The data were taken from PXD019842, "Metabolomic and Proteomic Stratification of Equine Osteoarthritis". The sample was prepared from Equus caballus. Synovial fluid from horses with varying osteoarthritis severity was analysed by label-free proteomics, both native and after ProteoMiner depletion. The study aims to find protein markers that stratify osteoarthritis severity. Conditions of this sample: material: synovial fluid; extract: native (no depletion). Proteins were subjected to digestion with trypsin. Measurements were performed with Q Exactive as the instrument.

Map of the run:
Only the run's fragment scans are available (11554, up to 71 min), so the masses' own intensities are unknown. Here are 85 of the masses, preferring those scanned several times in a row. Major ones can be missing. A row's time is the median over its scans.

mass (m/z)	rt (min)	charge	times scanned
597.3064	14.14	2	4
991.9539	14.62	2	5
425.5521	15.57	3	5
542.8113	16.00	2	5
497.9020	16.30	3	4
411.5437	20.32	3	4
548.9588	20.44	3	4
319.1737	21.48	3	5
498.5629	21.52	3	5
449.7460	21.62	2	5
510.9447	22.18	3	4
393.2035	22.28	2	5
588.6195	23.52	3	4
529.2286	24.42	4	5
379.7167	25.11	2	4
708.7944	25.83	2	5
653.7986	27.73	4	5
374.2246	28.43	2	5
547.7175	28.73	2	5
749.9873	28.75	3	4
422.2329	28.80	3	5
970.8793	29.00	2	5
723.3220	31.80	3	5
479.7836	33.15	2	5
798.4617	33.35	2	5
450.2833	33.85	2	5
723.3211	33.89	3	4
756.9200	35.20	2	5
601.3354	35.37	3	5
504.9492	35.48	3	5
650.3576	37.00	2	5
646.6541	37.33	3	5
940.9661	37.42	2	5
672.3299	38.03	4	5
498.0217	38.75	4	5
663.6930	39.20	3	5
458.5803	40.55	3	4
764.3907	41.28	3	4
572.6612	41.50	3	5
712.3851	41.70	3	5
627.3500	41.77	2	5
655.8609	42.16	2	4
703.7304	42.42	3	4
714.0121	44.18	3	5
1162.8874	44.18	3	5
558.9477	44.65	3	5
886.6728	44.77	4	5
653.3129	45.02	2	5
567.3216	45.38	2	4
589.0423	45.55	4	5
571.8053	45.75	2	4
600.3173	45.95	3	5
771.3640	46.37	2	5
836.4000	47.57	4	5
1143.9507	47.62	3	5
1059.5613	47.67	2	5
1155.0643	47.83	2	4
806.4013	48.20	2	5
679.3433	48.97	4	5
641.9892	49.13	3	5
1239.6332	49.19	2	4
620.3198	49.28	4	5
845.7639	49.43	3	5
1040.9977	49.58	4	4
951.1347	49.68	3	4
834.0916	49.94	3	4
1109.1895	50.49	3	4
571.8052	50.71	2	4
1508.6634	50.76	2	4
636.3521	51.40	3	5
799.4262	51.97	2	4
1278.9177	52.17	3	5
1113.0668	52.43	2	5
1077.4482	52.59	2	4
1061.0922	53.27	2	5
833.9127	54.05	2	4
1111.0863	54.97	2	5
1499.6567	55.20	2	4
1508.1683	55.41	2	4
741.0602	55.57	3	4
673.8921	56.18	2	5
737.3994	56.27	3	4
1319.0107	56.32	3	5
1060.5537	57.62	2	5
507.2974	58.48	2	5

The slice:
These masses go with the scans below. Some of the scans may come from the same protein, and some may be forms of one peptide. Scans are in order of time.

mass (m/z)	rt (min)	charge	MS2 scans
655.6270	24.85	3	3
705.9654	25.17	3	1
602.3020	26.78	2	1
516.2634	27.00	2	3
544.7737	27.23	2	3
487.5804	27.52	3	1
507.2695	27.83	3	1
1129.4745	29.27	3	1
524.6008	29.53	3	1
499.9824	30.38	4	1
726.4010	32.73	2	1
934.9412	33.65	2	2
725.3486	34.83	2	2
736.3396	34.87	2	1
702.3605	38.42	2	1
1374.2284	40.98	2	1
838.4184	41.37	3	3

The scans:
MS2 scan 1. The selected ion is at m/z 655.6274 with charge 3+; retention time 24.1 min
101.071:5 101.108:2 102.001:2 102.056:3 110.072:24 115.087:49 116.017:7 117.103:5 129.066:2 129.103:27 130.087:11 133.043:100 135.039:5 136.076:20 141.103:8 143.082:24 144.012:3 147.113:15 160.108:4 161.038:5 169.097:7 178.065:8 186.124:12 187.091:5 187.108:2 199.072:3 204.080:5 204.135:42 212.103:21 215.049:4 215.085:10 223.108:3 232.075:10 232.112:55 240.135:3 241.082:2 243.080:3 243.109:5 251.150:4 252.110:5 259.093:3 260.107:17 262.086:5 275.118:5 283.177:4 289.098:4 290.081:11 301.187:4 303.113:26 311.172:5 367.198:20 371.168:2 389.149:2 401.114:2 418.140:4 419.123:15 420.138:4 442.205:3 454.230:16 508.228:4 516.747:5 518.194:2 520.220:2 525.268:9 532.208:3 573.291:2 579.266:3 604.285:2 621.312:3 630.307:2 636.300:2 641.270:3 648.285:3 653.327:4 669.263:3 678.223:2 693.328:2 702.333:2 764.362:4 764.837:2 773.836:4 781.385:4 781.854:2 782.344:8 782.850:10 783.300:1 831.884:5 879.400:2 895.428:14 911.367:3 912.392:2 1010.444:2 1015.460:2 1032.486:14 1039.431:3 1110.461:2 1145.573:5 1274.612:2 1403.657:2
Matched peaks:
- 101.071: Imm-Q
- 101.108: Imm-K
- 102.056: Imm-E
- 110.072: Imm-H
- 115.087: a2
- 129.103: y1-H2O
- 130.087: y1-NH3
- 133.043: Imm-C(cam)
- 136.076: Imm-Y
- 143.082: b2
- 147.113: y1
- 186.124: y2-H2O
- 187.108: y2-NH3
- 204.080: internal AC[Carbamidomethyl]-CO
- 204.135: y2
- 232.075: internal AC[Carbamidomethyl]
- 232.112: internal C[Carbamidomethyl]V-CO
- 241.082: internal Q[Deamidated]E-H2O
- 243.109: internal NQ
- 251.150: internal LH
- 252.110: internal HN
- 259.093: internal Q[Deamidated]E
- 260.107: internal C[Carbamidomethyl]V
- 262.086: internal C[Carbamidomethyl]Q[Deamidated]-CO
- 275.118: a3
- 290.081: internal C[Carbamidomethyl]Q[Deamidated]
- 303.113: b3
- 367.198: y3
- 371.168: internal NQQ
- 389.149: internal VC[Carbamidomethyl]Q[Deamidated]
- 401.114: internal C[Carbamidomethyl]Q[Deamidated]E-H2O
- 419.123: internal C[Carbamidomethyl]Q[Deamidated]E
- 420.138: internal C[Carbamidomethyl]VC[Carbamidomethyl]
- 442.205: internal NQQA
- 454.230: y4
- 508.228: internal HNQQ
- 516.747: y9++
- 518.194: internal VC[Carbamidomethyl]Q[Deamidated]E
- 525.268: y5
- 532.208: internal C[Carbamidomethyl]Q[Deamidated]EL
- 573.291: y10++
- 636.300: y6-NH3
- 653.327: y6
- 693.328: y12-H2O++
- 702.333: y12++
- 764.362: y7-NH3
- 773.836: y13-NH3++
- 781.385: y7
- 782.344: y13++
- 782.850: y13++ isotope
- 831.884: y14++
- 895.428: y8
- 1015.460: y9-NH3
- 1032.486: y9
- 1145.573: y10
- 1274.612: y11
- 1403.657: y12
Sequence: AAC[Carbamidomethyl]VC[Carbamidomethyl]Q[Deamidated]ELHNQQASYGK
Assignment confidence: 99%
Other candidates: -

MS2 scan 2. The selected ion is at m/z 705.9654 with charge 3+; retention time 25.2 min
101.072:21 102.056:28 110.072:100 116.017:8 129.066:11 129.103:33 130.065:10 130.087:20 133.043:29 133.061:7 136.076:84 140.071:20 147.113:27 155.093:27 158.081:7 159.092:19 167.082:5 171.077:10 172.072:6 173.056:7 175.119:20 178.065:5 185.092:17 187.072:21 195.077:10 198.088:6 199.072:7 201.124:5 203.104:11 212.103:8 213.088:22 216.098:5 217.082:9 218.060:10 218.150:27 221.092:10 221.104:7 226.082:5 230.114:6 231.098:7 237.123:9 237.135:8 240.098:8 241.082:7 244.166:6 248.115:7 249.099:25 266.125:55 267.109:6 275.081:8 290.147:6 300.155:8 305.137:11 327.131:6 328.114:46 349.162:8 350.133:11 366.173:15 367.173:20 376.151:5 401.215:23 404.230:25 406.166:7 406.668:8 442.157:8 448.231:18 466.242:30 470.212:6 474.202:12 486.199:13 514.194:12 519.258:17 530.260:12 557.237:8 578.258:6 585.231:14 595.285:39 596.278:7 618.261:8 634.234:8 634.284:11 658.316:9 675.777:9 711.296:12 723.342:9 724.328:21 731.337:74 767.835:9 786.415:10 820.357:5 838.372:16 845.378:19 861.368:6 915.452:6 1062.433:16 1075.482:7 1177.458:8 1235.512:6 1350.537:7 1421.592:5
Matched peaks:
- 101.072: Imm-Q
- 102.056: Imm-E
- 110.072: Imm-H
- 129.103: y1-H2O
- 130.087: y1-NH3
- 133.043: Imm-C(cam)
- 147.113: y1
- 159.092: Imm-W
- 173.056: internal DG
- 185.092: internal PD-CO
- 198.088: internal NT-H2O
- 199.072: internal TD-H2O
- 201.124: y2-NH3
- 212.103: internal NP
- 213.088: internal PD
- 216.098: internal NT
- 217.082: internal TD
- 218.060: internal GC[Carbamidomethyl]
- 218.150: y2
- 230.114: internal QT
- 248.115: b2-H2O
- 249.099: b2-NH3
- 266.125: b2
- 275.081: internal C[Carbamidomethyl]N
- 327.131: internal NPD
- 328.114: internal PDD
- 349.162: b3-H2O
- 366.173: y6++
- 367.173: b3
- 404.230: y3
- 442.157: internal NPDD
- 448.231: b4-H2O
- 466.242: b4
- 470.212: b8++
- 514.194: internal PDDW
- 519.258: y4
- 578.258: b5-NH3
- 585.231: internal PDDWA
- 595.285: b5
- 634.284: y5
- 724.328: b6
- 731.337: y6
- 820.357: b7-H2O
- 838.372: b7
- 845.378: y7
- 1062.433: y9
- 1177.458: y10
Sequence: HQTVEQ[Deamidated]NTDGC[Carbamidomethyl]NPDDWAK
Assignment confidence: 50%
Other candidates: HQTVEQN[Deamidated]TDGC[Carbamidomethyl]NPDDWAK (confidence 45%)
Localization is not certain.

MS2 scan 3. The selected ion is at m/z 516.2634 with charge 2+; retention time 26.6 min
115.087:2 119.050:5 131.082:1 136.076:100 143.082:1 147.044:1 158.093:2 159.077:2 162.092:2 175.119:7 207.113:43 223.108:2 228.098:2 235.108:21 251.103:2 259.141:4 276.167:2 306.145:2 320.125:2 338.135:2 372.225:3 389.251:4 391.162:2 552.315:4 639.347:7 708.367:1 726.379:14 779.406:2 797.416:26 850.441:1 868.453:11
Matched peaks:
- 115.087: internal AA-CO
- 131.082: internal AS-CO
- 136.076: Imm-Y
- 143.082: internal AA
- 158.093: y1-NH3
- 159.077: internal AS
- 175.119: y1
- 207.113: a2
- 223.108: internal SY-CO
- 235.108: b2
- 251.103: internal SY
- 259.141: y2-NH3
- 276.167: y2
- 306.145: b3
- 320.125: internal SSY-H2O
- 338.135: internal SSY
- 372.225: y3-NH3
- 389.251: y3
- 552.315: y4
- 639.347: y5
- 708.367: y6-H2O
- 726.379: y6
- 779.406: y7-H2O
- 797.416: y7
- 850.441: y8-H2O
- 868.453: y8
Sequence: YAASSYLTR
Assignment confidence: 99%
Other candidates: -

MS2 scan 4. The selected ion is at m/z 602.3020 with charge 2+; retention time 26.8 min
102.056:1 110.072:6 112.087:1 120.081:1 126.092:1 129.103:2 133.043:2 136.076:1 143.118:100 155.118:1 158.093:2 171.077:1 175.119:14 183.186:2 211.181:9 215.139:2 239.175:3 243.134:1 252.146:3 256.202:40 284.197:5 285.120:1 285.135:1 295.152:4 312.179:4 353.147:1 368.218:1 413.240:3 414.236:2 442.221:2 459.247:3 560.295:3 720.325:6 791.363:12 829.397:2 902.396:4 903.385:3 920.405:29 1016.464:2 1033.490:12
Matched peaks:
- 102.056: Imm-E
- 110.072: Imm-H
- 112.087: Imm-R-NH3
- 120.081: Imm-F
- 133.043: Imm-C(cam)
- 143.118: a1
- 158.093: y1-NH3
- 175.119: y1
- 215.139: internal LE-CO
- 243.134: internal LE
- 256.202: a2
- 284.197: b2
- 285.135: internal FH
- 295.152: y2-NH3
- 312.179: y2
- 413.240: b3
- 442.221: y3-NH3
- 459.247: y3
- 560.295: y4
- 720.325: y5
- 791.363: y6
- 902.396: y7-H2O
- 903.385: y7-NH3
- 920.405: y7
- 1016.464: y8-NH3
- 1033.490: y8
Sequence: [Carbamidomethyl]-LLEAC[Carbamidomethyl]TFHR
Assignment confidence: 85%
Other candidates: -

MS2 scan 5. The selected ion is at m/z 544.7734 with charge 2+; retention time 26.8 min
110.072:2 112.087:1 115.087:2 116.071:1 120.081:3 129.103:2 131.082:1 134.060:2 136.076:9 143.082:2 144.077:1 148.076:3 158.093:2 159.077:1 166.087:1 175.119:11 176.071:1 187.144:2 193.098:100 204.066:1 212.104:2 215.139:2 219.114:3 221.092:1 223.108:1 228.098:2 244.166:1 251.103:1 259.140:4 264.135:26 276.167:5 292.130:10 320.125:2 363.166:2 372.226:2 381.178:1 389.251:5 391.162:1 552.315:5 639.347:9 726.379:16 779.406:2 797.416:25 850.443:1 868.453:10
Compared with scan 3, the neutral mass is about 57.02 Da heavier. The peaks in common include scan 3's y1, y2, y3, y4, y5, y6, y7 and y8. Moved by the same mass: scan 3's b2 to 292.130, b3 to 363.166.
Matched peaks:
- 112.087: Imm-R-NH3
- 115.087: internal AA-CO
- 131.082: internal AS-CO
- 136.076: Imm-Y
- 143.082: internal AA
- 158.093: y1-NH3
- 159.077: internal AS
- 175.119: y1
- 187.144: internal LT-CO
- 193.098: a1
- 215.139: internal LT
- 221.092: b1
- 223.108: internal SY-CO
- 251.103: internal SY
- 259.140: y2-NH3
- 264.135: a2
- 276.167: y2
- 292.130: b2
- 363.166: b3
- 372.226: y3-NH3
- 389.251: y3
- 552.315: y4
- 639.347: y5
- 726.379: y6
- 779.406: y7-H2O
- 797.416: y7
- 850.443: y8-H2O
- 868.453: y8
Sequence: [Carbamidomethyl]-YAASSYLTR
Assignment confidence: 85%
Other candidates: -

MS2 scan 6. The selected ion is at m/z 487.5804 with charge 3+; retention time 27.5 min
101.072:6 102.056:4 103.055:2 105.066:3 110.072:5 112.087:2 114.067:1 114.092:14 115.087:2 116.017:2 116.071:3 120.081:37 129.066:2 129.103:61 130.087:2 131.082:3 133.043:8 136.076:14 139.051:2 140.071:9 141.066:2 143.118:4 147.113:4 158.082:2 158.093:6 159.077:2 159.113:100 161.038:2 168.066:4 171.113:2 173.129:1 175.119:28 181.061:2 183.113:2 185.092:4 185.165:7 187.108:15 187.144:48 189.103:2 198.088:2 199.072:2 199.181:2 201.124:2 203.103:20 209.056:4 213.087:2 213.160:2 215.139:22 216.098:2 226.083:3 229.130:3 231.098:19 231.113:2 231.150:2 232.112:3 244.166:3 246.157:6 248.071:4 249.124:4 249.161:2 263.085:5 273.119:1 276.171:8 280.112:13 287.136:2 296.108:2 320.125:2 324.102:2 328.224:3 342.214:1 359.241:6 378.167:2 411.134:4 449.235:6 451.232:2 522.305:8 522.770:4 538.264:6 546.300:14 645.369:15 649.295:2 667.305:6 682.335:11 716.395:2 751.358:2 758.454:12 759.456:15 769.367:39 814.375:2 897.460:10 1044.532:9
Matched peaks:
- 102.056: Imm-E
- 112.087: Imm-R-NH3
- 120.081: Imm-F
- 133.043: Imm-C(cam)
- 136.076: Imm-Y
- 158.093: y1-NH3
- 159.113: a2
- 173.129: internal VT-CO
- 175.119: y1
- 183.113: internal VT-H2O
- 187.108: b2
- 201.124: internal VT
- 203.103: internal TE-CO
- 213.087: internal TE-H2O
- 229.130: y2-NH3
- 231.098: internal TE
- 246.157: y2
- 248.071: internal SC[Carbamidomethyl]
- 276.171: internal FK
- 296.108: internal C[Carbamidomethyl]Y-CO
- 324.102: internal C[Carbamidomethyl]Y
- 342.214: y3-NH3
- 359.241: y3
- 378.167: internal TEF
- 411.134: internal SC[Carbamidomethyl]Y
- 449.235: y7++
- 522.305: y4
- 522.770: y8++
- 682.335: y5
- 751.358: y6-H2O
- 769.367: y6
- 897.460: y7
- 1044.532: y8
Sequence: SVTEFKSC[Carbamidomethyl]YLAR
Assignment confidence: 99%
Other candidates: -
Likely co-fragmented peptide: C[Carbamidomethyl]FESFER, charge 2, m/z 487.71; its peaks: y3 451.232, y4 538.264, y5 667.305, y6 814.375

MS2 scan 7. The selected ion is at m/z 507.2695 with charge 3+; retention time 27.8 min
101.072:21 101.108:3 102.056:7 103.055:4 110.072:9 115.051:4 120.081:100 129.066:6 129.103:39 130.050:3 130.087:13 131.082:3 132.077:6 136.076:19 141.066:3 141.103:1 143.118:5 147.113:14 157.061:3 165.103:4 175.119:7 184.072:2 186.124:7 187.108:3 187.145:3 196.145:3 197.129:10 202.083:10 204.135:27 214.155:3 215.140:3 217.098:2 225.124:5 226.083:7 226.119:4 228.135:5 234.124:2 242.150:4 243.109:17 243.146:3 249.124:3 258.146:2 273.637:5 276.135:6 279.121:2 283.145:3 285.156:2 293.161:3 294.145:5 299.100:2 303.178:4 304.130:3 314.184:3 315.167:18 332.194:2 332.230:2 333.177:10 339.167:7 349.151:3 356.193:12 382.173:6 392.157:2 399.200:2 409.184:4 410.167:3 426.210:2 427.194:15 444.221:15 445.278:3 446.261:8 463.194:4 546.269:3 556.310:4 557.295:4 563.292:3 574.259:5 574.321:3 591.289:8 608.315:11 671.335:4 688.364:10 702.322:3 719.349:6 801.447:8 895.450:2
Matched peaks:
- 101.072: Imm-Q
- 101.108: a1
- 120.081: Imm-F
- 129.103: y1-H2O
- 130.087: y1-NH3
- 147.113: y1
- 184.072: internal NS-H2O
- 186.124: y2-H2O
- 187.108: y2-NH3
- 202.083: internal NS
- 204.135: y2
- 214.155: internal QL-CO
- 226.119: b2-NH3
- 228.135: internal LN
- 242.150: internal QL
- 243.109: internal NQ
- 243.146: b2
- 276.135: internal FQ
- 315.167: y3-H2O
- 333.177: y3
- 349.151: internal SNF
- 356.193: internal QLN
- 426.210: b4-H2O
- 427.194: b4-NH3
- 444.221: b4
- 446.261: y4
- 463.194: internal NSNF
- 557.295: y5-NH3
- 563.292: a5
- 574.259: b5-NH3
- 574.321: y5
- 591.289: b5
- 671.335: y6-NH3
- 688.364: y6
- 702.322: b6-NH3
- 719.349: b6
- 801.447: y7
Sequence: KNSNFQLNQLQ[Deamidated]GK
Assignment confidence: 70%
Other candidates: KNSNFQLNQ[Deamidated]LQGK (confidence 25%)
Localization is not certain.

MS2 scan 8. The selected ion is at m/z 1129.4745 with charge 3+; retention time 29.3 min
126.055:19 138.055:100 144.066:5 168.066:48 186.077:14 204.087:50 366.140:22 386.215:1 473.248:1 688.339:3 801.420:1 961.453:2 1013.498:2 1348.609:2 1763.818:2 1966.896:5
Matched peaks:
- 138.055: HexNAc fragment oxonium
- 144.066: HexNAc fragment oxonium
- 168.066: HexNAc-2H2O oxonium
- 186.077: HexNAc-H2O oxonium
- 204.087: HexNAc oxonium
- 366.140: HexHexNAc oxonium
- 386.215: y4
- 473.248: y5
- 688.339: y8
- 801.420: y9
- 961.453: y10
- 1348.609: y13
- 1763.818: Y0
- 1966.896: Y1
Sequence: NSTLC[Carbamidomethyl]NLC[Carbamidomethyl]IGSASGPGR with an N-glycan of composition HexNAc4Hex5 (+1622.582 Da); the site is not settled
Assignment confidence: 90%
Other candidates: -

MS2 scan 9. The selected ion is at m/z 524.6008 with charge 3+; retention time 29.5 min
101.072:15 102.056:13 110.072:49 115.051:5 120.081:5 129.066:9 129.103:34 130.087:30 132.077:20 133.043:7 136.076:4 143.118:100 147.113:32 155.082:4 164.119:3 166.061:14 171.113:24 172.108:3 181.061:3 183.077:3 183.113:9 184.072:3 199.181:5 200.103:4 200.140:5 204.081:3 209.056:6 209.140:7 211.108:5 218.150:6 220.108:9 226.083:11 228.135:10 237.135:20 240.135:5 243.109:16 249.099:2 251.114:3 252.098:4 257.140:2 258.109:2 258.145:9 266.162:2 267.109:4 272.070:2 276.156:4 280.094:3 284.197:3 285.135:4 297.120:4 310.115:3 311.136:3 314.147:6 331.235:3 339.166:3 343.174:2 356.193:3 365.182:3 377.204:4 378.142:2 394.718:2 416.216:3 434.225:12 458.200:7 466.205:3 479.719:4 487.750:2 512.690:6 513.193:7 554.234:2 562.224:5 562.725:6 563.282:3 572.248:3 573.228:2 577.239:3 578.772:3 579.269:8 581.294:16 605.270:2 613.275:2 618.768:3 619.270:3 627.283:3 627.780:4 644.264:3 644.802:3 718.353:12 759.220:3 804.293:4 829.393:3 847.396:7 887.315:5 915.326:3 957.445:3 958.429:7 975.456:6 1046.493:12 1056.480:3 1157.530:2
Matched peaks:
- 101.072: Imm-Q
- 102.056: Imm-E
- 110.072: Imm-H
- 120.081: Imm-F
- 129.103: y1-H2O
- 130.087: y1-NH3
- 143.118: a2
- 147.113: y1
- 171.113: b2
- 172.108: internal QA-CO
- 200.103: internal QA
- 200.140: internal LN-CO
- 228.135: internal LN
- 243.109: internal NQ
- 249.099: internal EH-H2O
- 257.140: internal HF-CO
- 258.109: internal QE
- 258.145: y2-H2O
- 267.109: internal EH
- 276.156: y2
- 284.197: b3
- 285.135: internal HF
- 314.147: internal NQA
- 356.193: internal LNQ
- 377.204: y3
- 416.216: y4-H2O
- 434.225: y4
- 466.205: internal AQEH
- 479.719: y8-NH3++
- 563.282: y5-H2O
- 578.772: y10-H2O++
- 579.269: y10-NH3++
- 581.294: y5
- 644.802: y11++
- 718.353: y6
- 829.393: y7-H2O
- 847.396: y7
- 957.445: y8-H2O
- 958.429: y8-NH3
- 975.456: y8
- 1046.493: y9
- 1157.530: y10-NH3
Sequence: GLLNQAQEHFGTEK
Assignment confidence: 99%
Other candidates: -

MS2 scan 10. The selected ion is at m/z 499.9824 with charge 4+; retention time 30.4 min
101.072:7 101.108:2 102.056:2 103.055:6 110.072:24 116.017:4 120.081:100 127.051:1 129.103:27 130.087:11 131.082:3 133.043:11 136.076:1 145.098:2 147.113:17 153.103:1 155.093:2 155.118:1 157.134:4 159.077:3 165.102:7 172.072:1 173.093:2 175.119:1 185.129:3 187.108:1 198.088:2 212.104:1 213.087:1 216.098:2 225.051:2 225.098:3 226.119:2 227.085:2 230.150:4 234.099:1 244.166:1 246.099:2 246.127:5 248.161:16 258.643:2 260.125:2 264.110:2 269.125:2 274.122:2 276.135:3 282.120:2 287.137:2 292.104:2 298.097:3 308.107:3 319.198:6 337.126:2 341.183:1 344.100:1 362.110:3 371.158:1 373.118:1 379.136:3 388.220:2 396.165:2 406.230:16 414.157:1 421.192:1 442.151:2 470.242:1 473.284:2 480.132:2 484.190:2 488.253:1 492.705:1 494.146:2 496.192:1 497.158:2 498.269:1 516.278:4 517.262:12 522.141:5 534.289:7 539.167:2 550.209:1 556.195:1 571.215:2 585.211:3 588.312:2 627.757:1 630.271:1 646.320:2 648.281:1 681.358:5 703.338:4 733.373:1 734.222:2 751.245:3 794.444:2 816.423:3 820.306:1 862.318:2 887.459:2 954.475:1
Matched peaks:
- 101.072: Imm-Q
- 101.108: Imm-K
- 110.072: Imm-H
- 120.081: Imm-F
- 129.103: y1-H2O
- 130.087: y1-NH3
- 131.082: internal SA-CO
- 133.043: Imm-C(cam)
- 145.098: internal AT-CO
- 147.113: y1
- 159.077: internal SA
- 172.072: b2
- 173.093: internal AT
- 198.088: internal QS-H2O
- 213.087: internal PD
- 216.098: internal QS
- 225.098: internal SH
- 230.150: y2-H2O
- 246.127: internal C[Carbamidomethyl]L-CO
- 248.161: y2
- 258.643: y5-H2O++
- 260.125: internal SAT
- 264.110: internal GSH-H2O
- 269.125: internal QSA-H2O
- 274.122: internal C[Carbamidomethyl]L
- 276.135: internal FQ
- 282.120: internal GSH
- 287.137: internal QSA
- 298.097: internal HC[Carbamidomethyl]
- 308.107: internal FC[Carbamidomethyl]
- 319.198: y3
- 341.183: y6++
- 373.118: internal C[Carbamidomethyl]PD
- 379.136: b4-NH3
- 388.220: y4-H2O
- 396.165: b4
- 406.230: y4
- 421.192: internal FC[Carbamidomethyl]L
- 442.151: internal GSHC[Carbamidomethyl]
- 488.253: internal PDKF
- 516.278: y5-H2O
- 517.262: y5-NH3
- 534.289: y5
- 539.167: b5-NH3
- 556.195: b5
- 648.281: internal PDKFC[Carbamidomethyl]
- 681.358: y6
- 751.245: b7-NH3
- 794.444: y7
- 954.475: y8
Sequence: NGSHC[Carbamidomethyl]PDKFC[Carbamidomethyl]LFQSATK
Assignment confidence: 99%
Other candidates: -

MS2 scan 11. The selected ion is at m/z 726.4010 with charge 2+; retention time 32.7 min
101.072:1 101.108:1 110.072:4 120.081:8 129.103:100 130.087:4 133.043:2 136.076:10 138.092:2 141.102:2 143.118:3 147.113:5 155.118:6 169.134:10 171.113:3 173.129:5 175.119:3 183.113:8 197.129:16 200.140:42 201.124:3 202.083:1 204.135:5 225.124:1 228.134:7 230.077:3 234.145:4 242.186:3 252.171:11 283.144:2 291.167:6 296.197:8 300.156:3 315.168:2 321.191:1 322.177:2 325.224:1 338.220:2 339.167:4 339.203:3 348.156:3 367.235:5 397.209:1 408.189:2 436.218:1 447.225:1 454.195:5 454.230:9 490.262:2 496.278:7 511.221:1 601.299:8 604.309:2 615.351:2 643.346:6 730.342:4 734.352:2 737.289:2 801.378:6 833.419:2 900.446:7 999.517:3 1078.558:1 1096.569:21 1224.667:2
Matched peaks:
- 101.108: Imm-K
- 120.081: Imm-F
- 129.103: y1-H2O
- 130.087: y1-NH3
- 136.076: Imm-Y
- 147.113: y1
- 200.140: a2
- 228.134: b2
- 234.145: y2
- 291.167: y3
- 296.197: internal PVV
- 300.156: internal VAE
- 325.224: internal KPV
- 338.220: b3-H2O
- 339.203: b3-NH3
- 348.156: internal AEF
- 367.235: internal PVVA
- 436.218: y4-H2O
- 447.225: internal VAEF
- 454.230: y4
- 496.278: internal PVVAE
- 511.221: internal AEFY
- 601.299: y5
- 643.346: internal PVVAEF
- 730.342: y6
- 801.378: y7
- 900.446: y8
- 999.517: y9
- 1078.558: y10-H2O
- 1096.569: y10
- 1224.667: y11
Sequence: NLKPVVAEFYGSK
Assignment confidence: 99%
Other candidates: -

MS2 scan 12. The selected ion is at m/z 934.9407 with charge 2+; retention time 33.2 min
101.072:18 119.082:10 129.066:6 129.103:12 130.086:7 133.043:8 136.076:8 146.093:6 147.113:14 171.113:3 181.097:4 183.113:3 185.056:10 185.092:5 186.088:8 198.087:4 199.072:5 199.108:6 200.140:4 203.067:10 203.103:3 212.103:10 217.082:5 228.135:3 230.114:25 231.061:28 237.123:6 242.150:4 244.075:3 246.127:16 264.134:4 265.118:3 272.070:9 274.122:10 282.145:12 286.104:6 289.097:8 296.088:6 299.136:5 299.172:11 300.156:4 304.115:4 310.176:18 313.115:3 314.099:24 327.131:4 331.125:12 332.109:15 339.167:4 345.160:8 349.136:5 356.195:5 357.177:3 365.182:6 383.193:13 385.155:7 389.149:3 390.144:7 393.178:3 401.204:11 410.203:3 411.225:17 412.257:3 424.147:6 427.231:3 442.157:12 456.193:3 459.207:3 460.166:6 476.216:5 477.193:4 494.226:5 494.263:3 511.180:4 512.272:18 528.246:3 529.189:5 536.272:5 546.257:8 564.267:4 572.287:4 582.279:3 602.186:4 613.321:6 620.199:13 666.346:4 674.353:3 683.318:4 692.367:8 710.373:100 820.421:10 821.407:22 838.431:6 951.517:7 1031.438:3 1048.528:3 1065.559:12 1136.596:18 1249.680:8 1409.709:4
Matched peaks:
- 101.072: Imm-Q
- 129.103: y1-H2O
- 130.086: y1-NH3
- 133.043: Imm-C(cam)
- 136.076: Imm-Y
- 147.113: y1
- 171.113: internal PT-CO
- 181.097: internal PT-H2O
- 185.092: internal TT-H2O
- 186.088: internal AN
- 199.072: internal DT-H2O
- 199.108: internal PT
- 200.140: internal NL-CO
- 203.067: a2
- 203.103: internal TT
- 212.103: internal TQ-H2O
- 217.082: internal DT
- 228.135: internal NL
- 230.114: internal TQ
- 231.061: b2
- 237.123: internal TY-CO
- 242.150: internal LQ
- 246.127: internal C[Carbamidomethyl]L-CO
- 265.118: internal TY
- 274.122: internal C[Carbamidomethyl]L
- 282.145: internal PTT-H2O
- 289.097: internal QC[Carbamidomethyl]
- 299.172: internal LAN
- 300.156: internal PTT
- 304.115: a3
- 310.176: y2
- 314.099: b3-H2O
- 332.109: b3
- 345.160: internal C[Carbamidomethyl]LA
- 356.195: internal NLQ
- 390.144: internal TQC[Carbamidomethyl]
- 401.204: internal PTTT
- 411.225: y3
- 412.257: internal LANL
- 427.231: internal ANLQ
- 442.157: b4-H2O
- 460.166: b4
- 494.263: y4-H2O
- 512.272: y4
- 564.267: internal PTTTY
- 602.186: b5-H2O
- 613.321: y5
- 620.199: b5
- 692.367: y6-H2O
- 710.373: y6
- 820.421: y7-H2O
- 821.407: y7-NH3
- 838.431: y7
- 951.517: y8
- 1031.438: b9
- 1048.528: y9-NH3
- 1065.559: y9
- 1136.596: y10
- 1249.680: y11
- 1409.709: y12
Sequence: DDTQC[Carbamidomethyl]LANLQPTTTYK
Assignment confidence: 99%
Other candidates: -

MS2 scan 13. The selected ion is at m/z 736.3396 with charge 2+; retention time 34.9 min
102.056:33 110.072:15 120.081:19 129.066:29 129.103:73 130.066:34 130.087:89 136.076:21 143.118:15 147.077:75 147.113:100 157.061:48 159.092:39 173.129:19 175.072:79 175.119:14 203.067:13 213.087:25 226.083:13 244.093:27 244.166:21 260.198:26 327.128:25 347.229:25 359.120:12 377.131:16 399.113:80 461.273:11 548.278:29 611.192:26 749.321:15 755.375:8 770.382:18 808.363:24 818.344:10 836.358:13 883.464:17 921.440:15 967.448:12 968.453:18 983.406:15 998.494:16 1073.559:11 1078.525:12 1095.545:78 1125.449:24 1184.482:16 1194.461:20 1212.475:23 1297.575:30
Matched peaks:
- 129.103: y1-H2O
- 130.087: y1-NH3
- 147.077: a2
- 147.113: y1
- 157.061: b2-H2O
- 159.092: Imm-W
- 175.072: b2
- 203.067: internal SD
- 213.087: internal DP
- 244.093: b3-H2O
- 260.198: y2
- 347.229: y3
- 359.120: b4-H2O
- 377.131: b4
- 461.273: y4
- 548.278: y9++
- 611.192: b6
- 749.321: internal PD[Cation:Na]LTWN
- 998.494: y8
- 1078.525: y9-NH3
- 1095.545: y9
- 1125.449: b10
- 1184.482: a11
- 1194.461: b11-H2O
- 1212.475: b11
Sequence: SSSDPDLTWNSLK, carrying a sodium ion in place of a proton (+21.982 Da) at an undetermined site
Assignment confidence: 90%
Other candidates: -

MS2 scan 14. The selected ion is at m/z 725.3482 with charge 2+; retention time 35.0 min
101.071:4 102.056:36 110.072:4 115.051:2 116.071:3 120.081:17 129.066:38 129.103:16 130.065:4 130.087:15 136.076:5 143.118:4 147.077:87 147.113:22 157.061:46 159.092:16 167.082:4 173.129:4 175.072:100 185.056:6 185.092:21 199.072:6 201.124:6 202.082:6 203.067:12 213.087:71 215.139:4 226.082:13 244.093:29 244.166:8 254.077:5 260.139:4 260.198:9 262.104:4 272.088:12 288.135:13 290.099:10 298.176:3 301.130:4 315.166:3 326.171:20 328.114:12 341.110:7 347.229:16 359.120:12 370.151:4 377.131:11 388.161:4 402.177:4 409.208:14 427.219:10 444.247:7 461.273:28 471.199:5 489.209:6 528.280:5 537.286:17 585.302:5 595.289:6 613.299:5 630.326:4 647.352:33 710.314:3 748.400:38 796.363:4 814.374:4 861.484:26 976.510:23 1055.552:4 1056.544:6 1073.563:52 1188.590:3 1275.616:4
Relative to scan 13, the neutral mass is about 21.98 Da lighter. Recurring here: scan 13's b2, b4, y1, y2, y3 and y4. Moved by the same mass, divided by the ion's charge: that scan's y8 to 976.510, y9 to 1073.563, y9++ to 537.286.
Matched peaks:
- 129.103: y1-H2O
- 130.087: y1-NH3
- 147.077: a2
- 147.113: y1
- 157.061: b2-H2O
- 159.092: Imm-W
- 173.129: internal SL-CO
- 175.072: b2
- 185.056: internal SD-H2O
- 185.092: internal DP-CO
- 201.124: internal SL
- 202.082: internal NS
- 203.067: internal SD
- 213.087: internal DP
- 215.139: internal LT
- 244.093: b3-H2O
- 260.139: internal TW-CO
- 260.198: y2
- 262.104: b3
- 272.088: internal SSD-H2O
- 288.135: internal TW
- 290.099: internal SSD
- 301.130: internal WN
- 315.166: internal NSL
- 326.171: internal PDL
- 328.114: internal DPD
- 347.229: y3
- 359.120: b4-H2O
- 370.151: internal WNS-H2O
- 377.131: b4
- 388.161: internal WNS
- 402.177: internal TWN
- 427.219: internal PDLT
- 444.247: y4-NH3
- 461.273: y4
- 489.209: internal TWNS
- 528.280: y9-H2O++
- 537.286: y9++
- 613.299: internal PDLTW
- 630.326: y5-NH3
- 647.352: y5
- 748.400: y6
- 861.484: y7
- 976.510: y8
- 1055.552: y9-H2O
- 1056.544: y9-NH3
- 1073.563: y9
- 1188.590: y10
- 1275.616: y11
Sequence: SSSDPDLTWNSLK
Assignment confidence: 99%
Other candidates: -

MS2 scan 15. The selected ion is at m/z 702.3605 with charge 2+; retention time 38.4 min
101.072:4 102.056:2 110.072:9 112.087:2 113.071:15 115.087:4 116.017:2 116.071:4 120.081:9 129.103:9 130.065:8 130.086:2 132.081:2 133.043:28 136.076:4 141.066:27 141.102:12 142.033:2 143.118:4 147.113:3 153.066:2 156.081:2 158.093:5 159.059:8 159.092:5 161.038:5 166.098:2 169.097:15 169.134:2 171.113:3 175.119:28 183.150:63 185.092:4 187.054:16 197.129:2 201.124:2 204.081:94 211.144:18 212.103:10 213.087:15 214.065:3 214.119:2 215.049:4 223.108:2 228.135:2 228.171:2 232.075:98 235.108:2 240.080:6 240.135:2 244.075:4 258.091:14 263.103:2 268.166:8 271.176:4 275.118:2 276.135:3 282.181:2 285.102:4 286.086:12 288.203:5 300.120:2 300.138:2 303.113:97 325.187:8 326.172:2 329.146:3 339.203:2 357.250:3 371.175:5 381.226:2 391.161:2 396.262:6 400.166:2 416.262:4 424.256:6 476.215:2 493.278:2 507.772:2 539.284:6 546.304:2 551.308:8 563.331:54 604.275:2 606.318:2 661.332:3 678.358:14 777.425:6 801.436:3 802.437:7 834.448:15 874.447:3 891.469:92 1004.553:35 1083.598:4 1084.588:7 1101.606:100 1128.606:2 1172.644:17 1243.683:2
Matched peaks:
- 101.072: Imm-Q
- 112.087: Imm-R-NH3
- 120.081: Imm-F
- 133.043: a1
- 141.102: internal AP-CO
- 143.118: internal LG-CO
- 158.093: y1-NH3
- 169.097: internal AP
- 171.113: internal LG
- 175.119: y1
- 183.150: internal PL-CO
- 204.081: a2
- 211.144: internal PL
- 214.065: b2-H2O
- 214.119: internal GGV
- 228.135: internal LGG
- 232.075: b2
- 235.108: internal DF-CO
- 240.135: internal AAP
- 263.103: internal DF
- 268.166: internal PLG
- 271.176: y2-NH3
- 275.118: a3
- 276.135: internal FQ
- 282.181: internal APL
- 285.102: b3-H2O
- 288.203: y2
- 303.113: b3
- 325.187: internal PLGG
- 329.146: internal GGVD
- 339.203: internal APLG
- 391.161: internal DFQ
- 400.166: b4
- 416.262: y3
- 424.256: internal PLGGV
- 539.284: internal PLGGVD
- 546.304: y4-NH3
- 551.308: y10++
- 563.331: y4
- 661.332: y5-NH3
- 678.358: y5
- 777.425: y6
- 834.448: y7
- 874.447: y8-NH3
- 891.469: y8
- 1004.553: y9
- 1083.598: y10-H2O
- 1084.588: y10-NH3
- 1101.606: y10
- 1172.644: y11
- 1243.683: y12
Sequence: C[Carbamidomethyl]AAPLGGVDFQLR
Assignment confidence: 99%
Other candidates: -

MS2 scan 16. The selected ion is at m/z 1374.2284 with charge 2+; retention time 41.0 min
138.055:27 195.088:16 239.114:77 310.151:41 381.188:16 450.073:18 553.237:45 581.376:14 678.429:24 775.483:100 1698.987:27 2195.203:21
Matched peaks:
- 239.114: b2
- 310.151: b3
- 381.188: b4
- 553.237: b6
- 581.376: y5
- 678.429: y6
- 775.483: y7
- 1698.987: y16
- 2195.203: y22
Sequence: THAAGDPSGPSAPVTIEELAAPPPPVLR
Assignment confidence: 90%
Other candidates: -

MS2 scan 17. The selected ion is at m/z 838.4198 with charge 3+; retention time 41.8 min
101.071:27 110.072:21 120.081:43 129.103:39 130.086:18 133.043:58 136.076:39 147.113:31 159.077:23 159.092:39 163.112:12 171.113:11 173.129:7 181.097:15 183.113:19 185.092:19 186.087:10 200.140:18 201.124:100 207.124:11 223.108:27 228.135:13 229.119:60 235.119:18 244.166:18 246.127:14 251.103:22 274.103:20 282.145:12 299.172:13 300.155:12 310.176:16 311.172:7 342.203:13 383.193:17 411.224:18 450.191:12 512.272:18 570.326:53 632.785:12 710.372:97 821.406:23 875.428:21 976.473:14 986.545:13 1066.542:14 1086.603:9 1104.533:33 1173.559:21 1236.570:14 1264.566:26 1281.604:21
Relative to scan 12, the neutral mass is about 644.37 Da heavier. Recurring here: scan 12's y1, y2, y3, y4 and y6. Moved by the same mass: scan 12's b2 to 875.428 (b7 here), b3 to 976.473 (b8 here), b4 to 1104.533 (b9 here), b5 to 1264.566 (b10 here).
Matched peaks:
- 101.071: Imm-Q
- 120.081: Imm-F
- 129.103: y1-H2O
- 130.086: y1-NH3
- 133.043: Imm-C(cam)
- 136.076: Imm-Y
- 147.113: y1
- 186.087: internal AN
- 200.140: internal NL-CO
- 201.124: a2
- 228.135: internal NL
- 229.119: b2
- 282.145: internal PTT-H2O
- 299.172: internal LAN
- 300.155: internal PTT
- 310.176: y2
- 342.203: b3
- 411.224: y3
- 512.272: y4
- 632.785: b10++
- 710.372: y6
- 821.406: y7-NH3
- 875.428: b7
- 976.473: b8
- 1104.533: b9
- 1236.570: a10
- 1264.566: b10
Sequence: DLLFRDDTQC[Carbamidomethyl]LANLQPTTTYK
Assignment confidence: 99%
Other candidates: -

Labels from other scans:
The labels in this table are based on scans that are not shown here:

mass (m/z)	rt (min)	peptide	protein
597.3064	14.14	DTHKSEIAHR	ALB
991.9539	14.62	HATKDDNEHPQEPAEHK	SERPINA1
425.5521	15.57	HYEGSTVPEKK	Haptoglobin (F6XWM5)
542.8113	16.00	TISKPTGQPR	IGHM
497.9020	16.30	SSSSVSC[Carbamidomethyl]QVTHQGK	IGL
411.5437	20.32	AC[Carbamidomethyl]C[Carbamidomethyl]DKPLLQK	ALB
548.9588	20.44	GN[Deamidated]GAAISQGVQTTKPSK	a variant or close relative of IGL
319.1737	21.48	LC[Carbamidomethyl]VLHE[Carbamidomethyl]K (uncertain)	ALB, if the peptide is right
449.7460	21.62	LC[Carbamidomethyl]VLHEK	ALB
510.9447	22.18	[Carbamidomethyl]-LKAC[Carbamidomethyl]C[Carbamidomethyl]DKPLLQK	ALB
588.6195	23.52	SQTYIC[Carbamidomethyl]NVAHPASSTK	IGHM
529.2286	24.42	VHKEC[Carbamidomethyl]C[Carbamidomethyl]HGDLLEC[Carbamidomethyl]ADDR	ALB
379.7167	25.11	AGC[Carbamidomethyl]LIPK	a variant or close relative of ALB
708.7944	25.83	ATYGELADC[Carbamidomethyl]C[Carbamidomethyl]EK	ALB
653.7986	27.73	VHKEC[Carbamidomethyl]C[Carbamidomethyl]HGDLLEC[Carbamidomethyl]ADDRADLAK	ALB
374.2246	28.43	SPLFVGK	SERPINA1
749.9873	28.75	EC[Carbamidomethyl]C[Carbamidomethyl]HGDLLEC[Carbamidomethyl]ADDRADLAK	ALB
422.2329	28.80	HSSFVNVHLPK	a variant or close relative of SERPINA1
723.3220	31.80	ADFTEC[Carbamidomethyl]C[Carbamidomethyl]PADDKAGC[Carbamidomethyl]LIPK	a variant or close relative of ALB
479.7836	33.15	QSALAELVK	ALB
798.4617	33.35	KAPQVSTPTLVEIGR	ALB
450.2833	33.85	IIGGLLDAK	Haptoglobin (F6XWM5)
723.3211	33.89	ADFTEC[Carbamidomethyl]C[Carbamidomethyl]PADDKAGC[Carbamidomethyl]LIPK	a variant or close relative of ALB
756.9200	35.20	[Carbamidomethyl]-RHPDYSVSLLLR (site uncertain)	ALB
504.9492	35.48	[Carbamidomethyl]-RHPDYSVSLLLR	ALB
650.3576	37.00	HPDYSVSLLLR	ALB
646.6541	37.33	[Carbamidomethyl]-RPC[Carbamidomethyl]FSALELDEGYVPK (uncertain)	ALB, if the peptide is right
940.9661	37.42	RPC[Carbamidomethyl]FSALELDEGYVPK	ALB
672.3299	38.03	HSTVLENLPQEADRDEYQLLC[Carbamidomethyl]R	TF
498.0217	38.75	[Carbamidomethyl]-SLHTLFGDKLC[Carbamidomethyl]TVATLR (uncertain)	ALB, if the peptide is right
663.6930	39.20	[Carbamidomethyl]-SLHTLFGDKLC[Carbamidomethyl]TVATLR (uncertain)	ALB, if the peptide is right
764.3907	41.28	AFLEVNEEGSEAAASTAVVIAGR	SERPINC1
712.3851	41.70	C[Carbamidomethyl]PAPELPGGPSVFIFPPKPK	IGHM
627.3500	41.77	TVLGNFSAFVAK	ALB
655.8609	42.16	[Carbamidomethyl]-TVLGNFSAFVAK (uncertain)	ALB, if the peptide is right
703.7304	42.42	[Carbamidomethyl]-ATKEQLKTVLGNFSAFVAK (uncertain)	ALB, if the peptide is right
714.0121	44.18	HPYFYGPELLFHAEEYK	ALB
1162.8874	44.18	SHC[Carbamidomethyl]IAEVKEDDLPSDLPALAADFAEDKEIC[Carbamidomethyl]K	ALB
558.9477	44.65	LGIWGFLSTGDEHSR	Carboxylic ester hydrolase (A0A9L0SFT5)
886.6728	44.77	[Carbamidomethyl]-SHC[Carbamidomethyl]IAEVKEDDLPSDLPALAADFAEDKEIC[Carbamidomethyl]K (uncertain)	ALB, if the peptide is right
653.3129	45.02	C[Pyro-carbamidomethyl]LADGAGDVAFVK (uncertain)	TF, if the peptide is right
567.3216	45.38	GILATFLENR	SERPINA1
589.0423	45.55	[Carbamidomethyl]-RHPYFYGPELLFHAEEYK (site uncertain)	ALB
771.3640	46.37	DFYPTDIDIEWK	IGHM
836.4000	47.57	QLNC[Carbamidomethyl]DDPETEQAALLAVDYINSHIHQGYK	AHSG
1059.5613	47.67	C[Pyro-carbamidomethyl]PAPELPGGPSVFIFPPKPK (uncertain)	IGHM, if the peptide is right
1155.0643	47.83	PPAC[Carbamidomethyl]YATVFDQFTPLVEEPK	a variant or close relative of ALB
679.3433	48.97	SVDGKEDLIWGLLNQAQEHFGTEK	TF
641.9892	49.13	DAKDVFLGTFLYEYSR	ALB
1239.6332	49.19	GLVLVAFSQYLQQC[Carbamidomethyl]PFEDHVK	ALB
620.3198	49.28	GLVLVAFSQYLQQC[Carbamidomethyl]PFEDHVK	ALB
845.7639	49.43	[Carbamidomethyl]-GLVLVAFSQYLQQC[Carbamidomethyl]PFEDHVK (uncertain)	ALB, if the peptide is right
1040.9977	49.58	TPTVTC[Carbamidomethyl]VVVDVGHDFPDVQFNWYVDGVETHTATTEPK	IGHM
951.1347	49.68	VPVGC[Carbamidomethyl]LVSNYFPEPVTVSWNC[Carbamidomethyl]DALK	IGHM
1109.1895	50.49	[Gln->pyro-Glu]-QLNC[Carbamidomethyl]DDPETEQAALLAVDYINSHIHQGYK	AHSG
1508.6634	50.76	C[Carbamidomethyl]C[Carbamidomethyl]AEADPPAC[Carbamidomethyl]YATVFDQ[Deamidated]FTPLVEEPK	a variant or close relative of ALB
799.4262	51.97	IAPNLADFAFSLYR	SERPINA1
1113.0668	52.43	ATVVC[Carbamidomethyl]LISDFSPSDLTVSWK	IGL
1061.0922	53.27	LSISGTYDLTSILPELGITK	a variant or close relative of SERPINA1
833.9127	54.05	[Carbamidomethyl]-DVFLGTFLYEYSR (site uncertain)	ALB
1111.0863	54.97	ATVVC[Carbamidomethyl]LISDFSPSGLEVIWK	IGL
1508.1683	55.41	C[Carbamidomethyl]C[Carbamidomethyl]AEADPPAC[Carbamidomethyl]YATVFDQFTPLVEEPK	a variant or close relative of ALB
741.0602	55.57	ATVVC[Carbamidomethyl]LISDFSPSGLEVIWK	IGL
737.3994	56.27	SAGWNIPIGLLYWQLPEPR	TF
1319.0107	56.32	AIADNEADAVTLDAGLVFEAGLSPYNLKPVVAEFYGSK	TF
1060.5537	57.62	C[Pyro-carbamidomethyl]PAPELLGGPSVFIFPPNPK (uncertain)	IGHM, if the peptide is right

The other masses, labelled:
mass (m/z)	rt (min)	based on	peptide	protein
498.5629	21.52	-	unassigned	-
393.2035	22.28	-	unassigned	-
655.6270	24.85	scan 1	AAC[Carbamidomethyl]VC[Carbamidomethyl]Q[Deamidated]ELHNQQASYGK	TF
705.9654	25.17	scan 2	HQTVEQ[Deamidated]NTDGC[Carbamidomethyl]NPDDWAK (site uncertain)	a variant or close relative of TF
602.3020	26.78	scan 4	[Carbamidomethyl]-LLEAC[Carbamidomethyl]TFHR	TF
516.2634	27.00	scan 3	YAASSYLTR	IGL
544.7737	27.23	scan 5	[Carbamidomethyl]-YAASSYLTR	IGL
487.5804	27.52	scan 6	SVTEFKSC[Carbamidomethyl]YLAR	TF
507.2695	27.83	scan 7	KNSNFQLNQLQ[Deamidated]GK (site uncertain)	TF
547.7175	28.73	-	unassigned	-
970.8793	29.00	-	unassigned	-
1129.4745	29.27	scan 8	NSTLC[Carbamidomethyl]NLC[Carbamidomethyl]IGSASGPGR + an N-glycan of composition HexNAc4Hex5 (+1622.582 Da) (site open)	TF
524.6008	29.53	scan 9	GLLNQAQEHFGTEK	TF
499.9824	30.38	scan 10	NGSHC[Carbamidomethyl]PDKFC[Carbamidomethyl]LFQSATK	TF
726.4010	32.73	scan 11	NLKPVVAEFYGSK	TF
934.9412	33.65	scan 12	DDTQC[Carbamidomethyl]LANLQPTTTYK	TF
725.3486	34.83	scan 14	SSSDPDLTWNSLK	TF
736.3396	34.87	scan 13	SSSDPDLTWNSLK with a sodium ion in place of a proton (+21.982 Da) (unlocalised)	TF
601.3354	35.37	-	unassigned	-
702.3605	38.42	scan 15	C[Carbamidomethyl]AAPLGGVDFQLR	A1BG
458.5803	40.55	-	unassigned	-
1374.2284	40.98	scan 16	THAAGDPSGPSAPVTIEELAAPPPPVLR	A1BG
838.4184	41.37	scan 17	DLLFRDDTQC[Carbamidomethyl]LANLQPTTTYK	TF
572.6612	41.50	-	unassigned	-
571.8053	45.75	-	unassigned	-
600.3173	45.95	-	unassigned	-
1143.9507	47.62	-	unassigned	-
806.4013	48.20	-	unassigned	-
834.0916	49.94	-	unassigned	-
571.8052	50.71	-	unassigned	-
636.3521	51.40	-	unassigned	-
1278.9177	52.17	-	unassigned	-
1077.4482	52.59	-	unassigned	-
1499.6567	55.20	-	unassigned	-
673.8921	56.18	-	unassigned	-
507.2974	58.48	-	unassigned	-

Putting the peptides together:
- Scans 1, 2, 4, 6, 7, 8, 9, 10, 11, 12, 13, 14 and 17: 12 peptides of Serotransferrin (TF, P27425) or of its close relatives.
- Scans 15 and 16: 2 peptides of Alpha-1-B glycoprotein (A1BG, F6VJR6). These scans cover residues 189-216 and 235-247 of its 506 residues.